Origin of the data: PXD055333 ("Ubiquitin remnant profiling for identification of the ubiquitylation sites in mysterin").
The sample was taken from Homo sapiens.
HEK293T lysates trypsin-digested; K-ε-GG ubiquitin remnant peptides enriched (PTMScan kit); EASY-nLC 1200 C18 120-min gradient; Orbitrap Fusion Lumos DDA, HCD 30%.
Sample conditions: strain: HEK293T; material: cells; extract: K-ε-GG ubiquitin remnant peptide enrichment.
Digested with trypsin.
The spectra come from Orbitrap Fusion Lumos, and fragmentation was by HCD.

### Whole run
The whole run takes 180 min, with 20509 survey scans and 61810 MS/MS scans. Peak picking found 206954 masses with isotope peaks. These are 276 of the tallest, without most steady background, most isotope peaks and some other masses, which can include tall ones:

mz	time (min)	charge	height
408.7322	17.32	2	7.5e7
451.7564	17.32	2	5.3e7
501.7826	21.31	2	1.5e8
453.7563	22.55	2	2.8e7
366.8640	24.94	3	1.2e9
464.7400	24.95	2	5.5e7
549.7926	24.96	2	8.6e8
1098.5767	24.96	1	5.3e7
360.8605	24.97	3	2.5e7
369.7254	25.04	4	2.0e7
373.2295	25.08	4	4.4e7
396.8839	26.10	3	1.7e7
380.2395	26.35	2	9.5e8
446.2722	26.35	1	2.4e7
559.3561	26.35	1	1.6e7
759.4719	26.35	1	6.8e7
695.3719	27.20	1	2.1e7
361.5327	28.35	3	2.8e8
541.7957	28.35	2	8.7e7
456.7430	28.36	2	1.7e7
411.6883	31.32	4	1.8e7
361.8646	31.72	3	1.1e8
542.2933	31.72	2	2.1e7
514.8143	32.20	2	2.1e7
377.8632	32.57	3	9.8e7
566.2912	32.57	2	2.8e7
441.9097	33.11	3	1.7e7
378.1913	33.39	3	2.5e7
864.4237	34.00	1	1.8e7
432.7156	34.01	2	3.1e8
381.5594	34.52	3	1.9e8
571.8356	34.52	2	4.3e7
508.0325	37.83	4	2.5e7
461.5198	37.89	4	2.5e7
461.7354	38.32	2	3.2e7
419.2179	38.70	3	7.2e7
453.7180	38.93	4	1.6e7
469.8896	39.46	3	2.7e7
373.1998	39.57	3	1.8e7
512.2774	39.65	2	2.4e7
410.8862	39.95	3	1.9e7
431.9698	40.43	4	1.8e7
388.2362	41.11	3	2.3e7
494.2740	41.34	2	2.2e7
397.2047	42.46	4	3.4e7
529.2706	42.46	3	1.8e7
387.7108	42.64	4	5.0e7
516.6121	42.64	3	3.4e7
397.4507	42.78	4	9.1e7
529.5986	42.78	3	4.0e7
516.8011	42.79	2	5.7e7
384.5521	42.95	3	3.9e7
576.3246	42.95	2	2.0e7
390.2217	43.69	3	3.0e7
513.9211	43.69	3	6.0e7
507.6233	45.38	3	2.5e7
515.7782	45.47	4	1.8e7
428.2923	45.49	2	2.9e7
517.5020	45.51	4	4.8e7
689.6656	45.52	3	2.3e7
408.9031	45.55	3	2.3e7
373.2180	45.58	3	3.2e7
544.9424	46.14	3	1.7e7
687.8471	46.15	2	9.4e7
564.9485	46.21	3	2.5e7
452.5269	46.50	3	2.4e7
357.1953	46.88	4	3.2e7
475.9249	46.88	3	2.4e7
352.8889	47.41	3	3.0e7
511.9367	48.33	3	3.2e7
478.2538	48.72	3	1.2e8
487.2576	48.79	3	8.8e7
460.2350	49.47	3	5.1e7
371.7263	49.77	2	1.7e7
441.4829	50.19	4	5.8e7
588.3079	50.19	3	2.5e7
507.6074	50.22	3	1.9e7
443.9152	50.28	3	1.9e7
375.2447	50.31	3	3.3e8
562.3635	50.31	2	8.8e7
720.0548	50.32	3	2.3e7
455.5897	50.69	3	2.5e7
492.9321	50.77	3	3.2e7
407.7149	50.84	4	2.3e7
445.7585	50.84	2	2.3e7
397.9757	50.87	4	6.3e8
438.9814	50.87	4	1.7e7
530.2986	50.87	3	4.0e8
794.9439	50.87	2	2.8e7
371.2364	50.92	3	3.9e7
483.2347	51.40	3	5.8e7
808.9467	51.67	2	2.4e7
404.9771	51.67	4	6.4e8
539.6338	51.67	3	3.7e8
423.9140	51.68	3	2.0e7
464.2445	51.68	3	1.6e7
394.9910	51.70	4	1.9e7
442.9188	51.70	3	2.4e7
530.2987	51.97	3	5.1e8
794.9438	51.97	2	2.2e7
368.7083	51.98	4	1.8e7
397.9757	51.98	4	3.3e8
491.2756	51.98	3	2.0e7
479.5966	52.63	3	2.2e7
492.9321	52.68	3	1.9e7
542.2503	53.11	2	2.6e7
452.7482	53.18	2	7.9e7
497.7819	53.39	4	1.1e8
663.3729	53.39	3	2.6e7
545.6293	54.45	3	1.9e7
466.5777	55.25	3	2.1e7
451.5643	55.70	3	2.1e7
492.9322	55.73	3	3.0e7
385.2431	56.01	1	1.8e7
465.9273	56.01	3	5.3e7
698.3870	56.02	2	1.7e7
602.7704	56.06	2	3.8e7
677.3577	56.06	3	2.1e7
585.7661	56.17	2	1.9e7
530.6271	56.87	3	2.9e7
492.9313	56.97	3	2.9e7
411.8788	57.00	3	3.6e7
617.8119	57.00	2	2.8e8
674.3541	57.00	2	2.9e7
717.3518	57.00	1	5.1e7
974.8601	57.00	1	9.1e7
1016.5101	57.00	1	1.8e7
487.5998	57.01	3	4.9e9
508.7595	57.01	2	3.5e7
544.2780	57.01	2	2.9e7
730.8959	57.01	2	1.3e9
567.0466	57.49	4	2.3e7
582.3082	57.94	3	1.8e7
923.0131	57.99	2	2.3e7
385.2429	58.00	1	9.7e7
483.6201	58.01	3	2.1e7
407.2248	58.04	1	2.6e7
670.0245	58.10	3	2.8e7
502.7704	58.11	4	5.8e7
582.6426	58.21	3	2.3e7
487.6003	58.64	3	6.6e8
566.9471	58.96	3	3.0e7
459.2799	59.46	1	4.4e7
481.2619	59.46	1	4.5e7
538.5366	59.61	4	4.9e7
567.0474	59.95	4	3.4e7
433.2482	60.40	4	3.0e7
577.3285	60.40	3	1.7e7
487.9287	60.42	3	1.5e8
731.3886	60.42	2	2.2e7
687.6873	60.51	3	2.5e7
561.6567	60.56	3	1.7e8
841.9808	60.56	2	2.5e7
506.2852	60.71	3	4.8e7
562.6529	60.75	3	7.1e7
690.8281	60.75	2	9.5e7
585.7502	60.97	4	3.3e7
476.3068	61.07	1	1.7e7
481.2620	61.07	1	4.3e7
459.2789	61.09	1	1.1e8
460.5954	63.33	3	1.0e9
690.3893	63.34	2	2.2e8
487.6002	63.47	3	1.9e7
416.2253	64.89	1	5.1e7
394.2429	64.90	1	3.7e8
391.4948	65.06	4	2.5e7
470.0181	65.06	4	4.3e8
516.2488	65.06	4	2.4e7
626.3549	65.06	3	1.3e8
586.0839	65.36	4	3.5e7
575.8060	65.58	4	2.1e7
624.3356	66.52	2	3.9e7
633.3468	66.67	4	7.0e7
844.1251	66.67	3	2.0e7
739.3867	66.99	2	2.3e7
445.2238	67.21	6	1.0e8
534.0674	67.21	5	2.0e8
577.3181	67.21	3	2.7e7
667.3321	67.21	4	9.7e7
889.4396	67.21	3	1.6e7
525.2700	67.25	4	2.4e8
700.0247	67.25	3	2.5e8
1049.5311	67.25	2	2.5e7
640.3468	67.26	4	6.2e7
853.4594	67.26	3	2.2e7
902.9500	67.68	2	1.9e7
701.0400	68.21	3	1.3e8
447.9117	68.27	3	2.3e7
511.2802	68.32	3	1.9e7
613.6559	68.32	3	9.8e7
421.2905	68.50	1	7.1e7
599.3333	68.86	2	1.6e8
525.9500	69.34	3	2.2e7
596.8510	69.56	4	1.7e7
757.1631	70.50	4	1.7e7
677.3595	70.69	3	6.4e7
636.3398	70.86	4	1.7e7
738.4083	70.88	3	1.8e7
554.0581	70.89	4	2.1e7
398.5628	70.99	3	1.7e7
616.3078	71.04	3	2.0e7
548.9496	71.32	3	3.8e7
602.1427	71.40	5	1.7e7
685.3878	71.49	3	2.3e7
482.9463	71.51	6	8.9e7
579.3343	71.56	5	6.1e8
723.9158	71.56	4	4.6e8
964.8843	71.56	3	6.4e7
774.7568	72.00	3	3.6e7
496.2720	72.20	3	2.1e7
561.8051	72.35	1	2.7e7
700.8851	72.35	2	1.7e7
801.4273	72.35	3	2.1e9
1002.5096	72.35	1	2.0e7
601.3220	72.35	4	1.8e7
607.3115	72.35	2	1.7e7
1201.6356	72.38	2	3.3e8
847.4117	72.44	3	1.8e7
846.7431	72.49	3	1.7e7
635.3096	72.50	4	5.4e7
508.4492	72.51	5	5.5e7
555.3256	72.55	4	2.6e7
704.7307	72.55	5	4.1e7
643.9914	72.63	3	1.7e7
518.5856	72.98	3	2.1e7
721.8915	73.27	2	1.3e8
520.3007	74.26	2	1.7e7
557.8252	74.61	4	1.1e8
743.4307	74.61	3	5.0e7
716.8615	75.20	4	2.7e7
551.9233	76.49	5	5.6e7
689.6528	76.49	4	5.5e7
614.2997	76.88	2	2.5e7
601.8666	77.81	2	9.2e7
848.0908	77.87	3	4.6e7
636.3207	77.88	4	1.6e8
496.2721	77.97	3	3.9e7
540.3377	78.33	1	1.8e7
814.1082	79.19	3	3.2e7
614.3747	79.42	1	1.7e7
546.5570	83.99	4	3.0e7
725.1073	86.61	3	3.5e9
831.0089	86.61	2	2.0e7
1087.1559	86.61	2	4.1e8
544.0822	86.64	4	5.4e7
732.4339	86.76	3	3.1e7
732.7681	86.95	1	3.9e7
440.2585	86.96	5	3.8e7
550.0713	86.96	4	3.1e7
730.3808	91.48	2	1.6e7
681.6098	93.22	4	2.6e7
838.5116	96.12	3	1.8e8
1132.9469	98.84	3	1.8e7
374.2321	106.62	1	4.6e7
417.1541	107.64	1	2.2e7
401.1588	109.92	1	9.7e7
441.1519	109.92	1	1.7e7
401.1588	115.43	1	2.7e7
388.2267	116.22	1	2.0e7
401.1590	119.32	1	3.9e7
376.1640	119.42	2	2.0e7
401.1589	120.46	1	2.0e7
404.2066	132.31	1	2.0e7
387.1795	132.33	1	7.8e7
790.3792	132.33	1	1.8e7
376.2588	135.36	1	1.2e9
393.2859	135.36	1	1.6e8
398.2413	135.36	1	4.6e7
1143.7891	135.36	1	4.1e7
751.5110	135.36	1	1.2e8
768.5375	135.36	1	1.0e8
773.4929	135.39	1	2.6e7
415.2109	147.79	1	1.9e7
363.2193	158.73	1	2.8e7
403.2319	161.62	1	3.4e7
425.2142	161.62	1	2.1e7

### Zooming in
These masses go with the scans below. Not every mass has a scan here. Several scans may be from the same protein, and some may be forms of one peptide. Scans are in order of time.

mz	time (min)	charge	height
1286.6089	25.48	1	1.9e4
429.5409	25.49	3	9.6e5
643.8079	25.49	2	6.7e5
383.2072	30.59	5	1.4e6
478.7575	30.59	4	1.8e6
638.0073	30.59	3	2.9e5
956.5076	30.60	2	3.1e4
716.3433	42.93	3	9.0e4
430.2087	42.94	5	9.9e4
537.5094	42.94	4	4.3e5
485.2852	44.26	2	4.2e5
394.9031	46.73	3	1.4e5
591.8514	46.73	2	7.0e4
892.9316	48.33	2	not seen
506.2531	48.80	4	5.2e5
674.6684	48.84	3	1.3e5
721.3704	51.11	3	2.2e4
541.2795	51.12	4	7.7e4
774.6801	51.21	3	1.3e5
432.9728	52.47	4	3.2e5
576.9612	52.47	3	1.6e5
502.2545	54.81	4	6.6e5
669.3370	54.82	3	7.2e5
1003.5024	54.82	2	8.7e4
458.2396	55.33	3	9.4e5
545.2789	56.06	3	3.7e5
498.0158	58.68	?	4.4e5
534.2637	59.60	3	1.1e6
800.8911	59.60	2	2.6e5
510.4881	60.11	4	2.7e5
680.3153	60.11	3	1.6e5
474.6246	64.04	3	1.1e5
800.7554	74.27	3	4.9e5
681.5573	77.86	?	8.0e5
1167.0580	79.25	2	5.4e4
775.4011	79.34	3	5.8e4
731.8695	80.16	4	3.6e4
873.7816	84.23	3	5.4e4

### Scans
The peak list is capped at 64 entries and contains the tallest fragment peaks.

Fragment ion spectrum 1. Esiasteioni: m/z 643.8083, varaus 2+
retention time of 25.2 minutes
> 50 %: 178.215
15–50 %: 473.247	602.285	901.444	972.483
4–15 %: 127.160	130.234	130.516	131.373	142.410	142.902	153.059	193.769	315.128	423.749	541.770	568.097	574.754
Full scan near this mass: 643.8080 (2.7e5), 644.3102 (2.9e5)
Peak assignments: 473.247 (y5), 602.285 (y6), 901.444 (y8), 972.483 (y9), 315.128 (b3), 541.770 (y10-H2O++)
Candidate sequences:
1. DAQAGK[GG]EPGGSR - 90%
Source protein: Cellular tumor antigen p53 (TP53, P04637)

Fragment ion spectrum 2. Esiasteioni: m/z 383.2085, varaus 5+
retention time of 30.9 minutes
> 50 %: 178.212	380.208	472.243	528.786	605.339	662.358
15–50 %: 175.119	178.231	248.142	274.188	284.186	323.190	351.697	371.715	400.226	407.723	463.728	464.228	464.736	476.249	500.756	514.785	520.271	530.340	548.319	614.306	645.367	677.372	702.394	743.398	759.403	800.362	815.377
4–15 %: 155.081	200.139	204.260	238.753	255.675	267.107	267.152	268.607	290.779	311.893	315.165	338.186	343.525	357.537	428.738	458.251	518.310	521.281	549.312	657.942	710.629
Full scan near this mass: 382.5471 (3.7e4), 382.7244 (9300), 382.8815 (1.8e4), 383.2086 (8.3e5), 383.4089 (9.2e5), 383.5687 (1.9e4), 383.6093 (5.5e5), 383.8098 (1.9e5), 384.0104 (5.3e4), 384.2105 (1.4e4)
Peak assignments: 175.119 (y1), 518.310 (y3), 605.339 (y4), 662.358 (y5), 759.403 (y6), 380.208 (y6++), 428.738 (y7++), 677.372 (b6), 407.723 (b7++), 472.243 (b8++), 315.165 (b8+++), 528.786 (b9++), 400.226 (y2-NH3), 463.728 (b8-NH3++), 520.271 (b9-NH3++), 155.081 (int. PG), 614.306 (int. PHHEL)
Candidate sequences:
1. KKGEPHHELPPGSTK[GG]R - 99%
Source protein: Cellular tumor antigen p53 (TP53, P04637)

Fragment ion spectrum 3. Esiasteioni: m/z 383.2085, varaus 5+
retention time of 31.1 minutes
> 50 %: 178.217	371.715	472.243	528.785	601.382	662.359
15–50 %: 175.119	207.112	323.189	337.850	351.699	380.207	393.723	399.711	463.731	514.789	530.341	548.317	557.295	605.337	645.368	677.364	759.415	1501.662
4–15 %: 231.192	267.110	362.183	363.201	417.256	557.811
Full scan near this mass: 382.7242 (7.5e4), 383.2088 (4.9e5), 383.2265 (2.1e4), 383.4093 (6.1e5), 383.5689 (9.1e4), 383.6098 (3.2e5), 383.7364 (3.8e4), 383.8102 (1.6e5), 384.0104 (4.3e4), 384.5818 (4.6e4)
Same precursor as scan 2 and at about the same time. Shared peaks include that scan's b6, b8++, b9++, y1, y4, y5, y6 and y6++.
Peak assignments: 175.119 (y1), 417.256 (y2), 605.337 (y4), 662.359 (y5), 759.415 (y6), 380.207 (y6++), 677.364 (b6), 472.243 (b8++), 528.785 (b9++), 463.731 (b8-NH3++)
Candidate sequences:
1. KKGEPHHELPPGSTK[GG]R - 98%
Source protein: Cellular tumor antigen p53 (TP53, P04637)

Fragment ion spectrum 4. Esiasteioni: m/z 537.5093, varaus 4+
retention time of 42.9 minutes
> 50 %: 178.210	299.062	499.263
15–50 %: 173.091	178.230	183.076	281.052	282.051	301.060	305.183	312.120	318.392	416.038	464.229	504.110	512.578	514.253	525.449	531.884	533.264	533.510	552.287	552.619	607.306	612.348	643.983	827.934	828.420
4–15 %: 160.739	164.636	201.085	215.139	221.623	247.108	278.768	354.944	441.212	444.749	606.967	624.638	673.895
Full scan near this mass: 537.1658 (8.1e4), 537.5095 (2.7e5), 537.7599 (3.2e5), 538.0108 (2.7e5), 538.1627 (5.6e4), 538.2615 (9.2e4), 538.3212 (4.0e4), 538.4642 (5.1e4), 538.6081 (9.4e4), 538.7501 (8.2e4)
Peak assignments: 305.183 (y3), 221.623 (y4++), 499.263 (y5), 612.348 (y6), 444.749 (y8++), 827.934 (y14++), 552.287 (y14+++), 201.085 (b2), 183.076 (b2-H2O), 312.120 (b3-H2O), 173.091 (a2), 552.619 (y14+++ isotope)
Candidate sequences:
1. EAEYSDK[GG]HGQYLIGHGTK - 90%
Source protein: Ephrin type-B receptor 4 (EPHB4, P54760)

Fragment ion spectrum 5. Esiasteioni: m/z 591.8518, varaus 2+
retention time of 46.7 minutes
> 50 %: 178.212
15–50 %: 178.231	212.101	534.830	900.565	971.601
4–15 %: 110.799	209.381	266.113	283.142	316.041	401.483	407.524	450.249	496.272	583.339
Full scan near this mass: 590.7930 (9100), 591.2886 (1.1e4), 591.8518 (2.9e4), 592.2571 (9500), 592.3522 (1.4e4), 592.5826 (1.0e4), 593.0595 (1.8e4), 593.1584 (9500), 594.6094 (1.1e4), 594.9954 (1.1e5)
Peak assignments: 900.565 (y7), 971.601 (y8), 534.830 (y9++), 212.101 (b2), 283.142 (b3), 266.113 (b3-NH3), 583.339 (precursor-NH3++)
Candidate sequences:
1. NPASLK[GG]IVAR - 90%
Source protein: Ephrin type-B receptor 4 (EPHB4, P54760)

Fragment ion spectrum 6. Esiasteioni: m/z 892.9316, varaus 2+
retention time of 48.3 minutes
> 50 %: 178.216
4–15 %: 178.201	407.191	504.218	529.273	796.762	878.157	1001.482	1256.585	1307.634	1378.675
Peak assignments: 407.191 (y3), 1001.482 (y11), 1256.585 (y14), 529.273 (b4), 1307.634 (b14), 1378.675 (b15)
Candidate sequences:
1. SQAK[GG]PGTPGGTGGPAPQY - 60%
Source protein: Ephrin type-B receptor 4 (EPHB4, P54760), if the peptide is right

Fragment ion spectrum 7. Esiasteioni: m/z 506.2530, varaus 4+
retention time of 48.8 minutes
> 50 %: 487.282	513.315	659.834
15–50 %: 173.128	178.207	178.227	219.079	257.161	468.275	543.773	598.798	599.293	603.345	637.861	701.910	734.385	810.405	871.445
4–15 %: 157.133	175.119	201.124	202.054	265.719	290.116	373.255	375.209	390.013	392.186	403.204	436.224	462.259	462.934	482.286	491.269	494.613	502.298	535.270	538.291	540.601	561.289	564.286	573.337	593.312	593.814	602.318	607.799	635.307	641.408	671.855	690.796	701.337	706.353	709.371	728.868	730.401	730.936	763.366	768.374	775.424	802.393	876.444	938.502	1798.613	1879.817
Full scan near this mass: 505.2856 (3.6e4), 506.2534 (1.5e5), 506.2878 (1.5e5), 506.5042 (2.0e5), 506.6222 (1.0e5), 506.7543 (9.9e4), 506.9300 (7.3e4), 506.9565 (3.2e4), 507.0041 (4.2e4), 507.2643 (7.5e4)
Peak assignments: 175.119 (y1), 373.255 (y3), 502.298 (y4), 603.345 (y5), 734.385 (y6), 871.445 (y7), 436.224 (y7++), 543.773 (y9++), 607.799 (y10++), 728.868 (y11++), 810.405 (y12++), 540.601 (y12+++), 219.079 (b2), 290.116 (b3), 403.204 (b4), 257.161 (y2-NH3), 598.798 (y10-H2O++), 599.293 (y10-NH3++)
Candidate sequences:
1. AM[Oxidation]AIYK[GG]QSQHMTEVVR - 99%
Source protein: Cellular tumor antigen p53 (TP53, P04637)

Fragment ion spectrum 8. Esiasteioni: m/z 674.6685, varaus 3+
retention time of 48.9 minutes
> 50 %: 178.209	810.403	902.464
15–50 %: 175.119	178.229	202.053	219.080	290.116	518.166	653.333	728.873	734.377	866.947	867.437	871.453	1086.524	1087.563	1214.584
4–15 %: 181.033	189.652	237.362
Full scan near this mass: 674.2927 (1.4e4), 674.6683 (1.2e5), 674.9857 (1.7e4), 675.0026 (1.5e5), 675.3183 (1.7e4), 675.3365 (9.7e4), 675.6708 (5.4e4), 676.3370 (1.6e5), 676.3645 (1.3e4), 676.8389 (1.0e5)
Same neutral mass as scan 7, at another charge and at about the same time. Recurring here: that scan's b2, b3, y1, y6, y7, y11++ and y12++.
Peak assignments: 175.119 (y1), 734.377 (y6), 871.453 (y7), 1086.524 (y9), 1214.584 (y10), 728.873 (y11++), 810.403 (y12++), 866.947 (y13++), 902.464 (y14++), 219.080 (b2), 290.116 (b3), 653.333 (precursor-CH4SO+++)
Candidate sequences:
1. AM[Oxidation]AIYK[GG]QSQHMTEVVR - 99%
Source protein: Cellular tumor antigen p53 (TP53, P04637)

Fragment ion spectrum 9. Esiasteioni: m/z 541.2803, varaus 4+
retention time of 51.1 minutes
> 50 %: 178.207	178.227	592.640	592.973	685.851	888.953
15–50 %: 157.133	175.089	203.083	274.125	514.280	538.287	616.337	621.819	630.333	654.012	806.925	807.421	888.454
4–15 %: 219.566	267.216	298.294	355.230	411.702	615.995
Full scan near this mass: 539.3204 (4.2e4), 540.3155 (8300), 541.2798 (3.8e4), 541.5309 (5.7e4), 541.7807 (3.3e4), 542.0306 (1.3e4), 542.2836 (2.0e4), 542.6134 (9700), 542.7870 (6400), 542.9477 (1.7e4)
Peak assignments: 514.280 (y8++), 621.819 (y10++), 685.851 (y11++), 806.925 (y12++), 538.287 (y12+++), 888.454 (y13++), 592.640 (y13+++), 630.333 (y14+++), 654.012 (y15+++), 203.083 (b2), 274.125 (b3), 175.089 (a2), 592.973 (y13+++ isotope), 807.421 (y12++ isotope), 888.953 (y13++ isotope)
Candidate sequences:
1. AMAIYK[GG]QSQHMTEVVRR - 90%
Source protein: Cellular tumor antigen p53 (TP53, P04637)

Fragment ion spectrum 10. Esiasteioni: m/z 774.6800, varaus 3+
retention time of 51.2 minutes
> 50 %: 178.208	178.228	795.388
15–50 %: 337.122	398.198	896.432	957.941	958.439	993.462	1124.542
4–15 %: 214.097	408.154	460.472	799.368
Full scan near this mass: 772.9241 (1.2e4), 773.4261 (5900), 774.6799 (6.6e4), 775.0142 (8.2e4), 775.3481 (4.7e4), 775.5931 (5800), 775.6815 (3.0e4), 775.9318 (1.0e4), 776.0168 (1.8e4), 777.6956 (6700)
Peak assignments: -
Candidate sequences: not identified

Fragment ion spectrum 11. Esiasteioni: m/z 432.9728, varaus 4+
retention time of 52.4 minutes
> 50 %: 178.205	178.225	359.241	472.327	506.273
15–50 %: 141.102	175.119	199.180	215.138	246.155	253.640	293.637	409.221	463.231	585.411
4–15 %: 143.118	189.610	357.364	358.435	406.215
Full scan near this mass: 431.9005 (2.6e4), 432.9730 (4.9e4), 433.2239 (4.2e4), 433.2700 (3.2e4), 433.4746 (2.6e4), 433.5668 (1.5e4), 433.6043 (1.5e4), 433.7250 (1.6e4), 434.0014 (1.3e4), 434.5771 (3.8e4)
Peak assignments: 175.119 (y1), 246.155 (y2), 409.221 (y3), 506.273 (y4), 253.640 (y4++), 406.215 (b2), 463.231 (b3)
Candidate sequences:
1. K[GG]YGLFKEENPYAR - 95%
2. KYGLFK[GG]EENPYAR - 5%
Source protein: Pituitary tumor-transforming gene 1 protein-interacting protein (PTTG1IP, P53801)

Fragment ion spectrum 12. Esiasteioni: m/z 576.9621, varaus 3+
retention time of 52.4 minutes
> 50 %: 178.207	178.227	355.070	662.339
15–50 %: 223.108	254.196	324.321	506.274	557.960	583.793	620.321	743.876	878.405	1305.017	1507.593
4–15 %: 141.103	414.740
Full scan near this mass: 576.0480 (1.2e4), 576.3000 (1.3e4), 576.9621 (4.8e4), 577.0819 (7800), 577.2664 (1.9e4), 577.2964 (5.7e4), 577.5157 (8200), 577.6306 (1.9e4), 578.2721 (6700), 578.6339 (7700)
Peak assignments: 506.274 (y4), 620.321 (y5), 878.405 (y7), 662.339 (y11++), 743.876 (y12++)
Candidate sequences:
1. K[GG]YGLFKEENPYAR - 90%
Source protein: Pituitary tumor-transforming gene 1 protein-interacting protein (PTTG1IP, P53801)

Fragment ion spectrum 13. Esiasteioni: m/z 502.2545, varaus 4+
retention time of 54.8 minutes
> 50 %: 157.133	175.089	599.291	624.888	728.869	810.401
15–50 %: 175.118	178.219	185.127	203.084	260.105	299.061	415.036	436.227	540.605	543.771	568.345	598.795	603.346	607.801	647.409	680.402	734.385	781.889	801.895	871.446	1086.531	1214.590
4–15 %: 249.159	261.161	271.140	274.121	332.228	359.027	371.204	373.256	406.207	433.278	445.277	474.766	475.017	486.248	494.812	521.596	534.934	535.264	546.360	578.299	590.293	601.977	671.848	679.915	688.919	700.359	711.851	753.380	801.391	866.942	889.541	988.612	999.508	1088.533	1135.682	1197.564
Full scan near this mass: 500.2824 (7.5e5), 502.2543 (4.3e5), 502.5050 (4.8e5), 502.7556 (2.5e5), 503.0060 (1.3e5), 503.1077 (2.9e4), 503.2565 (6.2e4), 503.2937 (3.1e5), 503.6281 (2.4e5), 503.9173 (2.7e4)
Compared with scan 7, the neutral mass is about 15.99 Da lighter. The peaks in common include that scan's y6, y7, y7++, y9++, y10++, y11++, y12++ and y12+++. Shifted by that mass: scan 7's b2 to 203.084, b3 to 274.121.
Peak assignments: 175.118 (y1), 373.256 (y3), 603.346 (y5), 734.385 (y6), 871.446 (y7), 436.227 (y7++), 999.508 (y8), 1086.531 (y9), 543.771 (y9++), 1214.590 (y10), 607.801 (y10++), 728.869 (y11++), 486.248 (y11+++), 810.401 (y12++), 540.605 (y12+++), 866.942 (y13++), 578.299 (y13+++), 601.977 (y14+++), 203.084 (b2), 274.121 (b3), 1197.564 (y10-NH3), 598.795 (y10-H2O++), 599.291 (y10-NH3++), 801.391 (y12-H2O++), 801.895 (y12-NH3++), 175.089 (a2), 157.133 (int. AI-CO), 185.127 (int. AI), 371.204 (int. K[GG]Q), 406.207 (int. YK[GG])
Candidate sequences:
1. AMAIYK[GG]QSQHMTEVVR - 99%
Source protein: Cellular tumor antigen p53 (TP53, P04637)

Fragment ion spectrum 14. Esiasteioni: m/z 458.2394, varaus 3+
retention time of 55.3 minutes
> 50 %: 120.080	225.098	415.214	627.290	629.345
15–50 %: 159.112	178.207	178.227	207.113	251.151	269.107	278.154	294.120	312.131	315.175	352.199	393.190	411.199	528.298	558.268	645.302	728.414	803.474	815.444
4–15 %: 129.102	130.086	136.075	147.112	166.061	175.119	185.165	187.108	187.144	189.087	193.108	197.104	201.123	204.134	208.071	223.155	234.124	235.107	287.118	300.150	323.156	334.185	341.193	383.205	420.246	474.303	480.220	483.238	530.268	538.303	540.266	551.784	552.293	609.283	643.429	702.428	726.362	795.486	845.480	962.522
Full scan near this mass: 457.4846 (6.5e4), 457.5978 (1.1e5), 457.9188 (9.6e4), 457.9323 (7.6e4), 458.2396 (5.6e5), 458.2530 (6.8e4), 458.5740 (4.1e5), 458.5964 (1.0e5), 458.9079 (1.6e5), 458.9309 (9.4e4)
Peak assignments: 147.112 (y1), 278.154 (y2), 415.214 (y3), 528.298 (y4), 629.345 (y5), 315.175 (y5++), 728.414 (y6), 815.444 (y7), 962.522 (y8), 225.098 (b2), 312.131 (b3), 411.199 (b4), 558.268 (b5), 645.302 (b6), 323.156 (b6++), 129.102 (y1-H2O), 130.086 (y1-NH3), 294.120 (b3-H2O), 393.190 (b4-H2O), 627.290 (b6-H2O), 726.362 (b7-H2O), 197.104 (a2), 383.205 (a4), 159.112 (int. SV-CO), 187.108 (int. SV), 201.123 (int. VT), 207.113 (int. FS-CO), 223.155 (int. IH-CO), 235.107 (int. FS), 251.151 (int. IH), 269.107 (int. HM), 352.199 (int. TIH), 483.238 (int. TIHM), 120.080 (imm F)
Candidate sequences:
1. SHSVFSVTIHMK - 99%
Source protein: Kinesin-like protein KIF11 (KIF11, P52732)

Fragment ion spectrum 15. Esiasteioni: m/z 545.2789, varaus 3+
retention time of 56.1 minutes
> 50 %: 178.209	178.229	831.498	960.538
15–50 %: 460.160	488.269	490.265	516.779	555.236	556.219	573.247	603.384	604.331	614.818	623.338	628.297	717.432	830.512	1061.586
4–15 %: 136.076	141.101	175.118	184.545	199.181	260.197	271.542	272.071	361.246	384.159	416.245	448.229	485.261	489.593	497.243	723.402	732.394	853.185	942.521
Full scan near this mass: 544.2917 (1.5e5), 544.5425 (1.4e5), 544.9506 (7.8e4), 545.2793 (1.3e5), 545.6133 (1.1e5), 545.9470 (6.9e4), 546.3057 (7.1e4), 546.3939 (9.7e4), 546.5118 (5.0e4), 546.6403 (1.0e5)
Peak assignments: 260.197 (y2), 361.246 (y3), 603.384 (y4), 831.498 (y6), 960.538 (y7), 1061.586 (y8), 460.160 (b4), 573.247 (b5), 942.521 (y7-H2O), 272.071 (b2-NH3), 555.236 (b5-H2O), 556.219 (b5-NH3), 628.297 (b10-H2O++)
Candidate sequences:
1. QC[Carbamidomethyl]GNLTEDLK[GG]TIK - 99%
Source protein: Kinesin-like protein KIF11 (KIF11, P52732)

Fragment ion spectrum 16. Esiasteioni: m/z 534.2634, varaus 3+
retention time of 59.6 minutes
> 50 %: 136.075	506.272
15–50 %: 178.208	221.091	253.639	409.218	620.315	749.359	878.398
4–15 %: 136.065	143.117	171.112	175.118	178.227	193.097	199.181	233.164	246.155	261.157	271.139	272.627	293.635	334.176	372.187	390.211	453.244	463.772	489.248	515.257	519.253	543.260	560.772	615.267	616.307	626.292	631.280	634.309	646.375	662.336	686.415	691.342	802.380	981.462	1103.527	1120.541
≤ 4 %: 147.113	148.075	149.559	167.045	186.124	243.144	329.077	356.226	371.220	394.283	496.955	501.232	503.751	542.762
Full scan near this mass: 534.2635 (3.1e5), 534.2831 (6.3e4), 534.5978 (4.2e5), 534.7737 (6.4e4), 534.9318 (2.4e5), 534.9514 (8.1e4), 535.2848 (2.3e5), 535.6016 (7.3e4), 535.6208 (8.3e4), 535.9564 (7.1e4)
Against scan 11, this peptide measures about 128.09 Da lighter. The peaks in common include scan 11's y1, y2, y3, y4 and y4++.
Peak assignments: 175.118 (y1), 246.155 (y2), 409.218 (y3), 506.272 (y4), 253.639 (y4++), 620.315 (y5), 749.359 (y6), 878.398 (y7), 1120.541 (y8), 560.772 (y8++), 634.309 (y9++), 221.091 (b2), 334.176 (b3), 981.462 (b7), 489.248 (y4-NH3), 193.097 (a2), 143.117 (int. GL-CO), 171.112 (int. GL), 233.164 (int. LF-CO), 261.157 (int. LF), 372.187 (int. K[GG]E), 390.211 (int. FK[GG]), 501.232 (int. K[GG]EE), 519.253 (int. FK[GG]E), 136.075 (imm Y)
Candidate sequences:
1. YGLFK[GG]EENPYAR - 99%
Source protein: Pituitary tumor-transforming gene 1 protein-interacting protein (PTTG1IP, P53801)

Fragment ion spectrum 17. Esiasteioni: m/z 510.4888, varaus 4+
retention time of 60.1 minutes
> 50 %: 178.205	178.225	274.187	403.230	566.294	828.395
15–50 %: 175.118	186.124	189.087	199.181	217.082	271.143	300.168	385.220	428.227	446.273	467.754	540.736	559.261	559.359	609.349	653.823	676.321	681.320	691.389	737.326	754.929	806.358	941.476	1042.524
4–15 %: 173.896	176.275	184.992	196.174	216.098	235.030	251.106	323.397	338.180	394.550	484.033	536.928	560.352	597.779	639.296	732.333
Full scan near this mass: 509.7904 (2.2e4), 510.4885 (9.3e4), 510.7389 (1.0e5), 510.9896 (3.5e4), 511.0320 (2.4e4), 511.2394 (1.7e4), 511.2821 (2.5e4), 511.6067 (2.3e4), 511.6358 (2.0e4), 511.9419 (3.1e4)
Peak assignments: 175.118 (y1), 274.187 (y2), 403.230 (y3), 566.294 (y4), 681.320 (y5), 828.395 (y6), 941.476 (y7), 1042.524 (y8), 676.321 (y11++), 806.358 (y13++), 300.168 (b2), 428.227 (b3), 559.261 (b4), 737.326 (b12++), 385.220 (y3-H2O), 732.333 (y12-NH3++), 540.736 (b9-H2O++)
Candidate sequences:
1. GK[GG]QMEDGHTLFDYEVR - 99%
Source protein: E3 ubiquitin-protein ligase UHRF1 (UHRF1, Q96T88)

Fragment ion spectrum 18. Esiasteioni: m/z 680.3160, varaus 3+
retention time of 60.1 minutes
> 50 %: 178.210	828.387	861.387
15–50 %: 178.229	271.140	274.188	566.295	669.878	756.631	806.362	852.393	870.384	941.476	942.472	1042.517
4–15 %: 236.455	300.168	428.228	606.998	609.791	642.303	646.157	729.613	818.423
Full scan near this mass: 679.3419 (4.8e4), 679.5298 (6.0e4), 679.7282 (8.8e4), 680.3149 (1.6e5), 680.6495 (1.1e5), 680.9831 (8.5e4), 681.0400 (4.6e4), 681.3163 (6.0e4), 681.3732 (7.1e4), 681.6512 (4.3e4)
The same neutral mass as scan 17, in a different charge state and at about the same time. Shared peaks include scan 17's b2, b3, y2, y4, y6, y7, y8 and y13++.
Peak assignments: 274.188 (y2), 566.295 (y4), 828.387 (y6), 941.476 (y7), 1042.517 (y8), 806.362 (y13++), 870.384 (y14++), 300.168 (b2), 428.228 (b3), 861.387 (y14-H2O++), 942.472 (y7 isotope)
Candidate sequences:
1. GK[GG]QMEDGHTLFDYEVR - 90%
Source protein: E3 ubiquitin-protein ligase UHRF1 (UHRF1, Q96T88)

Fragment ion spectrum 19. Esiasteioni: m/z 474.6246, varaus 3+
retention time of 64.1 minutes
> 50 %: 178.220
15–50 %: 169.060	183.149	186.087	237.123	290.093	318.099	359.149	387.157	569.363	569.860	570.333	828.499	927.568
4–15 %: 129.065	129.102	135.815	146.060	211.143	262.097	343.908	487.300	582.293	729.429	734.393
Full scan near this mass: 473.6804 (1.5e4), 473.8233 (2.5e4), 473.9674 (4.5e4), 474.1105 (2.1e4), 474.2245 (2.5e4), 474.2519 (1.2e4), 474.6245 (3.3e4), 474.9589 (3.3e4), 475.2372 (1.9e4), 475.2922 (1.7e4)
Peak assignments: 487.300 (y4), 729.429 (y5), 828.499 (y6), 927.568 (y7), 569.363 (y9++), 186.087 (b2), 169.060 (b2-NH3), 569.860 (y9++ isotope)
Candidate sequences:
1. GQVPLVVK[GG]ALQR - 99%
Source protein: Cullin-associated NEDD8-dissociated protein 2 (CAND2, O75155)

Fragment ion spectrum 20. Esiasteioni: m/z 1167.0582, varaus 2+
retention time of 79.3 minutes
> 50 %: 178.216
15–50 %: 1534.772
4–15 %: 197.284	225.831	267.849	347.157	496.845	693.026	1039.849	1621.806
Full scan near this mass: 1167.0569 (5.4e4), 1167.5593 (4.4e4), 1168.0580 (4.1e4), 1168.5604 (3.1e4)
Peak assignments: 1534.772 (y12), 1621.806 (y13)
Candidate sequences:
1. SVTC[Carbamidomethyl]TYSPALNK[GG]MFC[Carbamidomethyl]QLAK - 50%
2. SVTC[Carbamidomethyl]TYSPALNKMFC[Carbamidomethyl]QLAK[GG] - 10%
Source protein: Cellular tumor antigen p53 (TP53, P04637), if the peptide is right

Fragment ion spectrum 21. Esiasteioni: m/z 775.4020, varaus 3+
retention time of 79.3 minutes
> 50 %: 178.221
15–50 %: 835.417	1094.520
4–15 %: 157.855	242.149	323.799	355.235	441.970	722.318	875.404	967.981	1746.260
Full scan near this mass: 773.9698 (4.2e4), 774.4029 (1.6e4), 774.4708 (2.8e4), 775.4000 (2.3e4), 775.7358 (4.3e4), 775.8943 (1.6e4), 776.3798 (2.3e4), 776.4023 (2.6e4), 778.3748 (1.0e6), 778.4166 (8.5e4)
Peak assignments: 722.318 (y6), 1094.520 (y10), 242.149 (b2), 355.235 (b3)
Candidate sequences:
1. LQLVK[GG]EEYITSALESTEEK - 90%
Source protein: Kinesin-like protein KIF11 (KIF11, P52732)

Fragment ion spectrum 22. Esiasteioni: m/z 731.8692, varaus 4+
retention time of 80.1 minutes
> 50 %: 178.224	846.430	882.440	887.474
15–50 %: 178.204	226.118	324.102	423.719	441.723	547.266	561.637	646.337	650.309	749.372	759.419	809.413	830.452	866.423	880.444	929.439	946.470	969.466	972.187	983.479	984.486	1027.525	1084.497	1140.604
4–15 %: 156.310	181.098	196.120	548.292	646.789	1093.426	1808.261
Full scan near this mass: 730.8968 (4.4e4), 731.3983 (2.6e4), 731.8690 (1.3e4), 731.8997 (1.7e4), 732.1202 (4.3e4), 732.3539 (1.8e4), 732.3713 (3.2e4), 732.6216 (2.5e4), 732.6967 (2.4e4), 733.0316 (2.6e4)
Peak assignments: 650.309 (y5), 749.372 (y6), 846.430 (y7), 423.719 (y7++), 946.470 (b7), 983.479 (b17++), 548.292 (y10-H2O++), 929.439 (b7-NH3)
Candidate sequences:
1. TK[GG]EC[Carbamidomethyl]TIVPSNHYGPIPGIPVGTMWR - 60%
Source protein: E3 ubiquitin-protein ligase UHRF1 (UHRF1, Q96T88), if the peptide is right
Probable co-eluting peptide: YFHVVIAGPQDSPFEGGTFK (3+, m/z 732.70): 547.266 (b4), 646.337 (b5), 759.419 (b6), 830.452 (b7), 882.440 (y8), 887.474 (b8), 969.466 (y9), 1084.497 (y10)

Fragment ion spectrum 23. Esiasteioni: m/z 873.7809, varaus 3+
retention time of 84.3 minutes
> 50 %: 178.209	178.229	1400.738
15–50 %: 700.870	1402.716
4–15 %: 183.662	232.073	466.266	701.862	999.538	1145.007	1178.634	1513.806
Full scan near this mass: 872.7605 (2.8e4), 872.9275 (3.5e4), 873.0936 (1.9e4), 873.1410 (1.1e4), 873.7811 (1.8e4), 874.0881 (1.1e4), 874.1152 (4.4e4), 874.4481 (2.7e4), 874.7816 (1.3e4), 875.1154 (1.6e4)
Peak assignments: 1400.738 (y12), 700.870 (y12++), 1513.806 (y13), 232.073 (b2), 466.266 (int. PPASL)
Candidate sequences:
1. AC[Carbamidomethyl]LDYPVTSVLPPASLC[Carbamidomethyl]K[GG]LSSAR - 60%
Source protein: Pituitary tumor-transforming gene 1 protein-interacting protein (PTTG1IP, P53801), if the peptide is right

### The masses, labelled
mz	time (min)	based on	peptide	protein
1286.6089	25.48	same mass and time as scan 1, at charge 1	DAQAGK[GG]EPGGSR	TP53
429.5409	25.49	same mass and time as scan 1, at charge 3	DAQAGK[GG]EPGGSR	TP53
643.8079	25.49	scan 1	DAQAGK[GG]EPGGSR	TP53
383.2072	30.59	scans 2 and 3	KKGEPHHELPPGSTK[GG]R	TP53
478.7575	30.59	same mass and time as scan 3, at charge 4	KKGEPHHELPPGSTK[GG]R	TP53
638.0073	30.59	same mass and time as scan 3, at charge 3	KKGEPHHELPPGSTK[GG]R	TP53
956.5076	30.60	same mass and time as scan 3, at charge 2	KKGEPHHELPPGSTK[GG]R	TP53
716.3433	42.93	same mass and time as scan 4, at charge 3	EAEYSDK[GG]HGQYLIGHGTK	EPHB4
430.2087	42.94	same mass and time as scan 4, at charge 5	EAEYSDK[GG]HGQYLIGHGTK	EPHB4
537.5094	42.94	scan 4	EAEYSDK[GG]HGQYLIGHGTK	EPHB4
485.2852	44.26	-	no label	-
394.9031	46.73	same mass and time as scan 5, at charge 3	NPASLK[GG]IVAR	EPHB4
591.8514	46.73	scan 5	NPASLK[GG]IVAR	EPHB4
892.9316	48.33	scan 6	SQAK[GG]PGTPGGTGGPAPQY (uncertain)	EPHB4, if the peptide is right
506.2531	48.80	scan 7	AM[Oxidation]AIYK[GG]QSQHMTEVVR	TP53
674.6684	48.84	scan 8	AM[Oxidation]AIYK[GG]QSQHMTEVVR	TP53
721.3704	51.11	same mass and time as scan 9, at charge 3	AMAIYK[GG]QSQHMTEVVRR	TP53
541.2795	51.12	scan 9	AMAIYK[GG]QSQHMTEVVRR	TP53
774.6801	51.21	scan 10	no label	-
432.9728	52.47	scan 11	K[GG]YGLFKEENPYAR (site uncertain)	PTTG1IP
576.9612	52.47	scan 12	K[GG]YGLFKEENPYAR	PTTG1IP
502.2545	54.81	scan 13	AMAIYK[GG]QSQHMTEVVR	TP53
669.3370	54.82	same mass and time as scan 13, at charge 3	AMAIYK[GG]QSQHMTEVVR	TP53
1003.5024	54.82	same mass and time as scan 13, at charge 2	AMAIYK[GG]QSQHMTEVVR	TP53
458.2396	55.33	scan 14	SHSVFSVTIHMK	KIF11
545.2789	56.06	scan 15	QC[Carbamidomethyl]GNLTEDLK[GG]TIK	KIF11
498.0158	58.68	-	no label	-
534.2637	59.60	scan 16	YGLFK[GG]EENPYAR	PTTG1IP
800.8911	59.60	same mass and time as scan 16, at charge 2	YGLFK[GG]EENPYAR	PTTG1IP
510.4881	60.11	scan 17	GK[GG]QMEDGHTLFDYEVR	UHRF1
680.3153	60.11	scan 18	GK[GG]QMEDGHTLFDYEVR	UHRF1
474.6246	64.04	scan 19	GQVPLVVK[GG]ALQR	CAND2
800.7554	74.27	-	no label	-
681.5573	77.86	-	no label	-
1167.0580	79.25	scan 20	SVTC[Carbamidomethyl]TYSPALNK[GG]MFC[Carbamidomethyl]QLAK (only a guess)	TP53, if the peptide is right
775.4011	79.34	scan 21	LQLVK[GG]EEYITSALESTEEK	KIF11
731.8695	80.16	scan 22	TK[GG]EC[Carbamidomethyl]TIVPSNHYGPIPGIPVGTMWR (uncertain)	UHRF1, if the peptide is right
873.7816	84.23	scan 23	AC[Carbamidomethyl]LDYPVTSVLPPASLC[Carbamidomethyl]K[GG]LSSAR (uncertain)	PTTG1IP, if the peptide is right

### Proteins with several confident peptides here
- Scans 1, 2, 3, 7, 8, 9 and 13: 4 peptides of Cellular tumor antigen p53 (TP53, P04637). These scans cover residues 159-175, 291-306 and 352-363 of its 393 residues. Scan 20 may belong here too.
- Scans 4 and 5: 2 peptides of Ephrin type-B receptor 4 (EPHB4, P54760). These scans cover residues 571-588 and 880-889 of its 987 residues. Scan 6 may belong here too.
- Scans 11, 12 and 16: 2 peptides of Pituitary tumor-transforming gene 1 protein-interacting protein (PTTG1IP, P53801). These scans cover residues 164-176 of its 180 residues. Scan 23 may belong here too.
- Scans 14, 15 and 21: 3 peptides of Kinesin-like protein KIF11 (KIF11, P52732). These scans cover residues 235-246, 473-491 and 703-715 of its 1056 residues.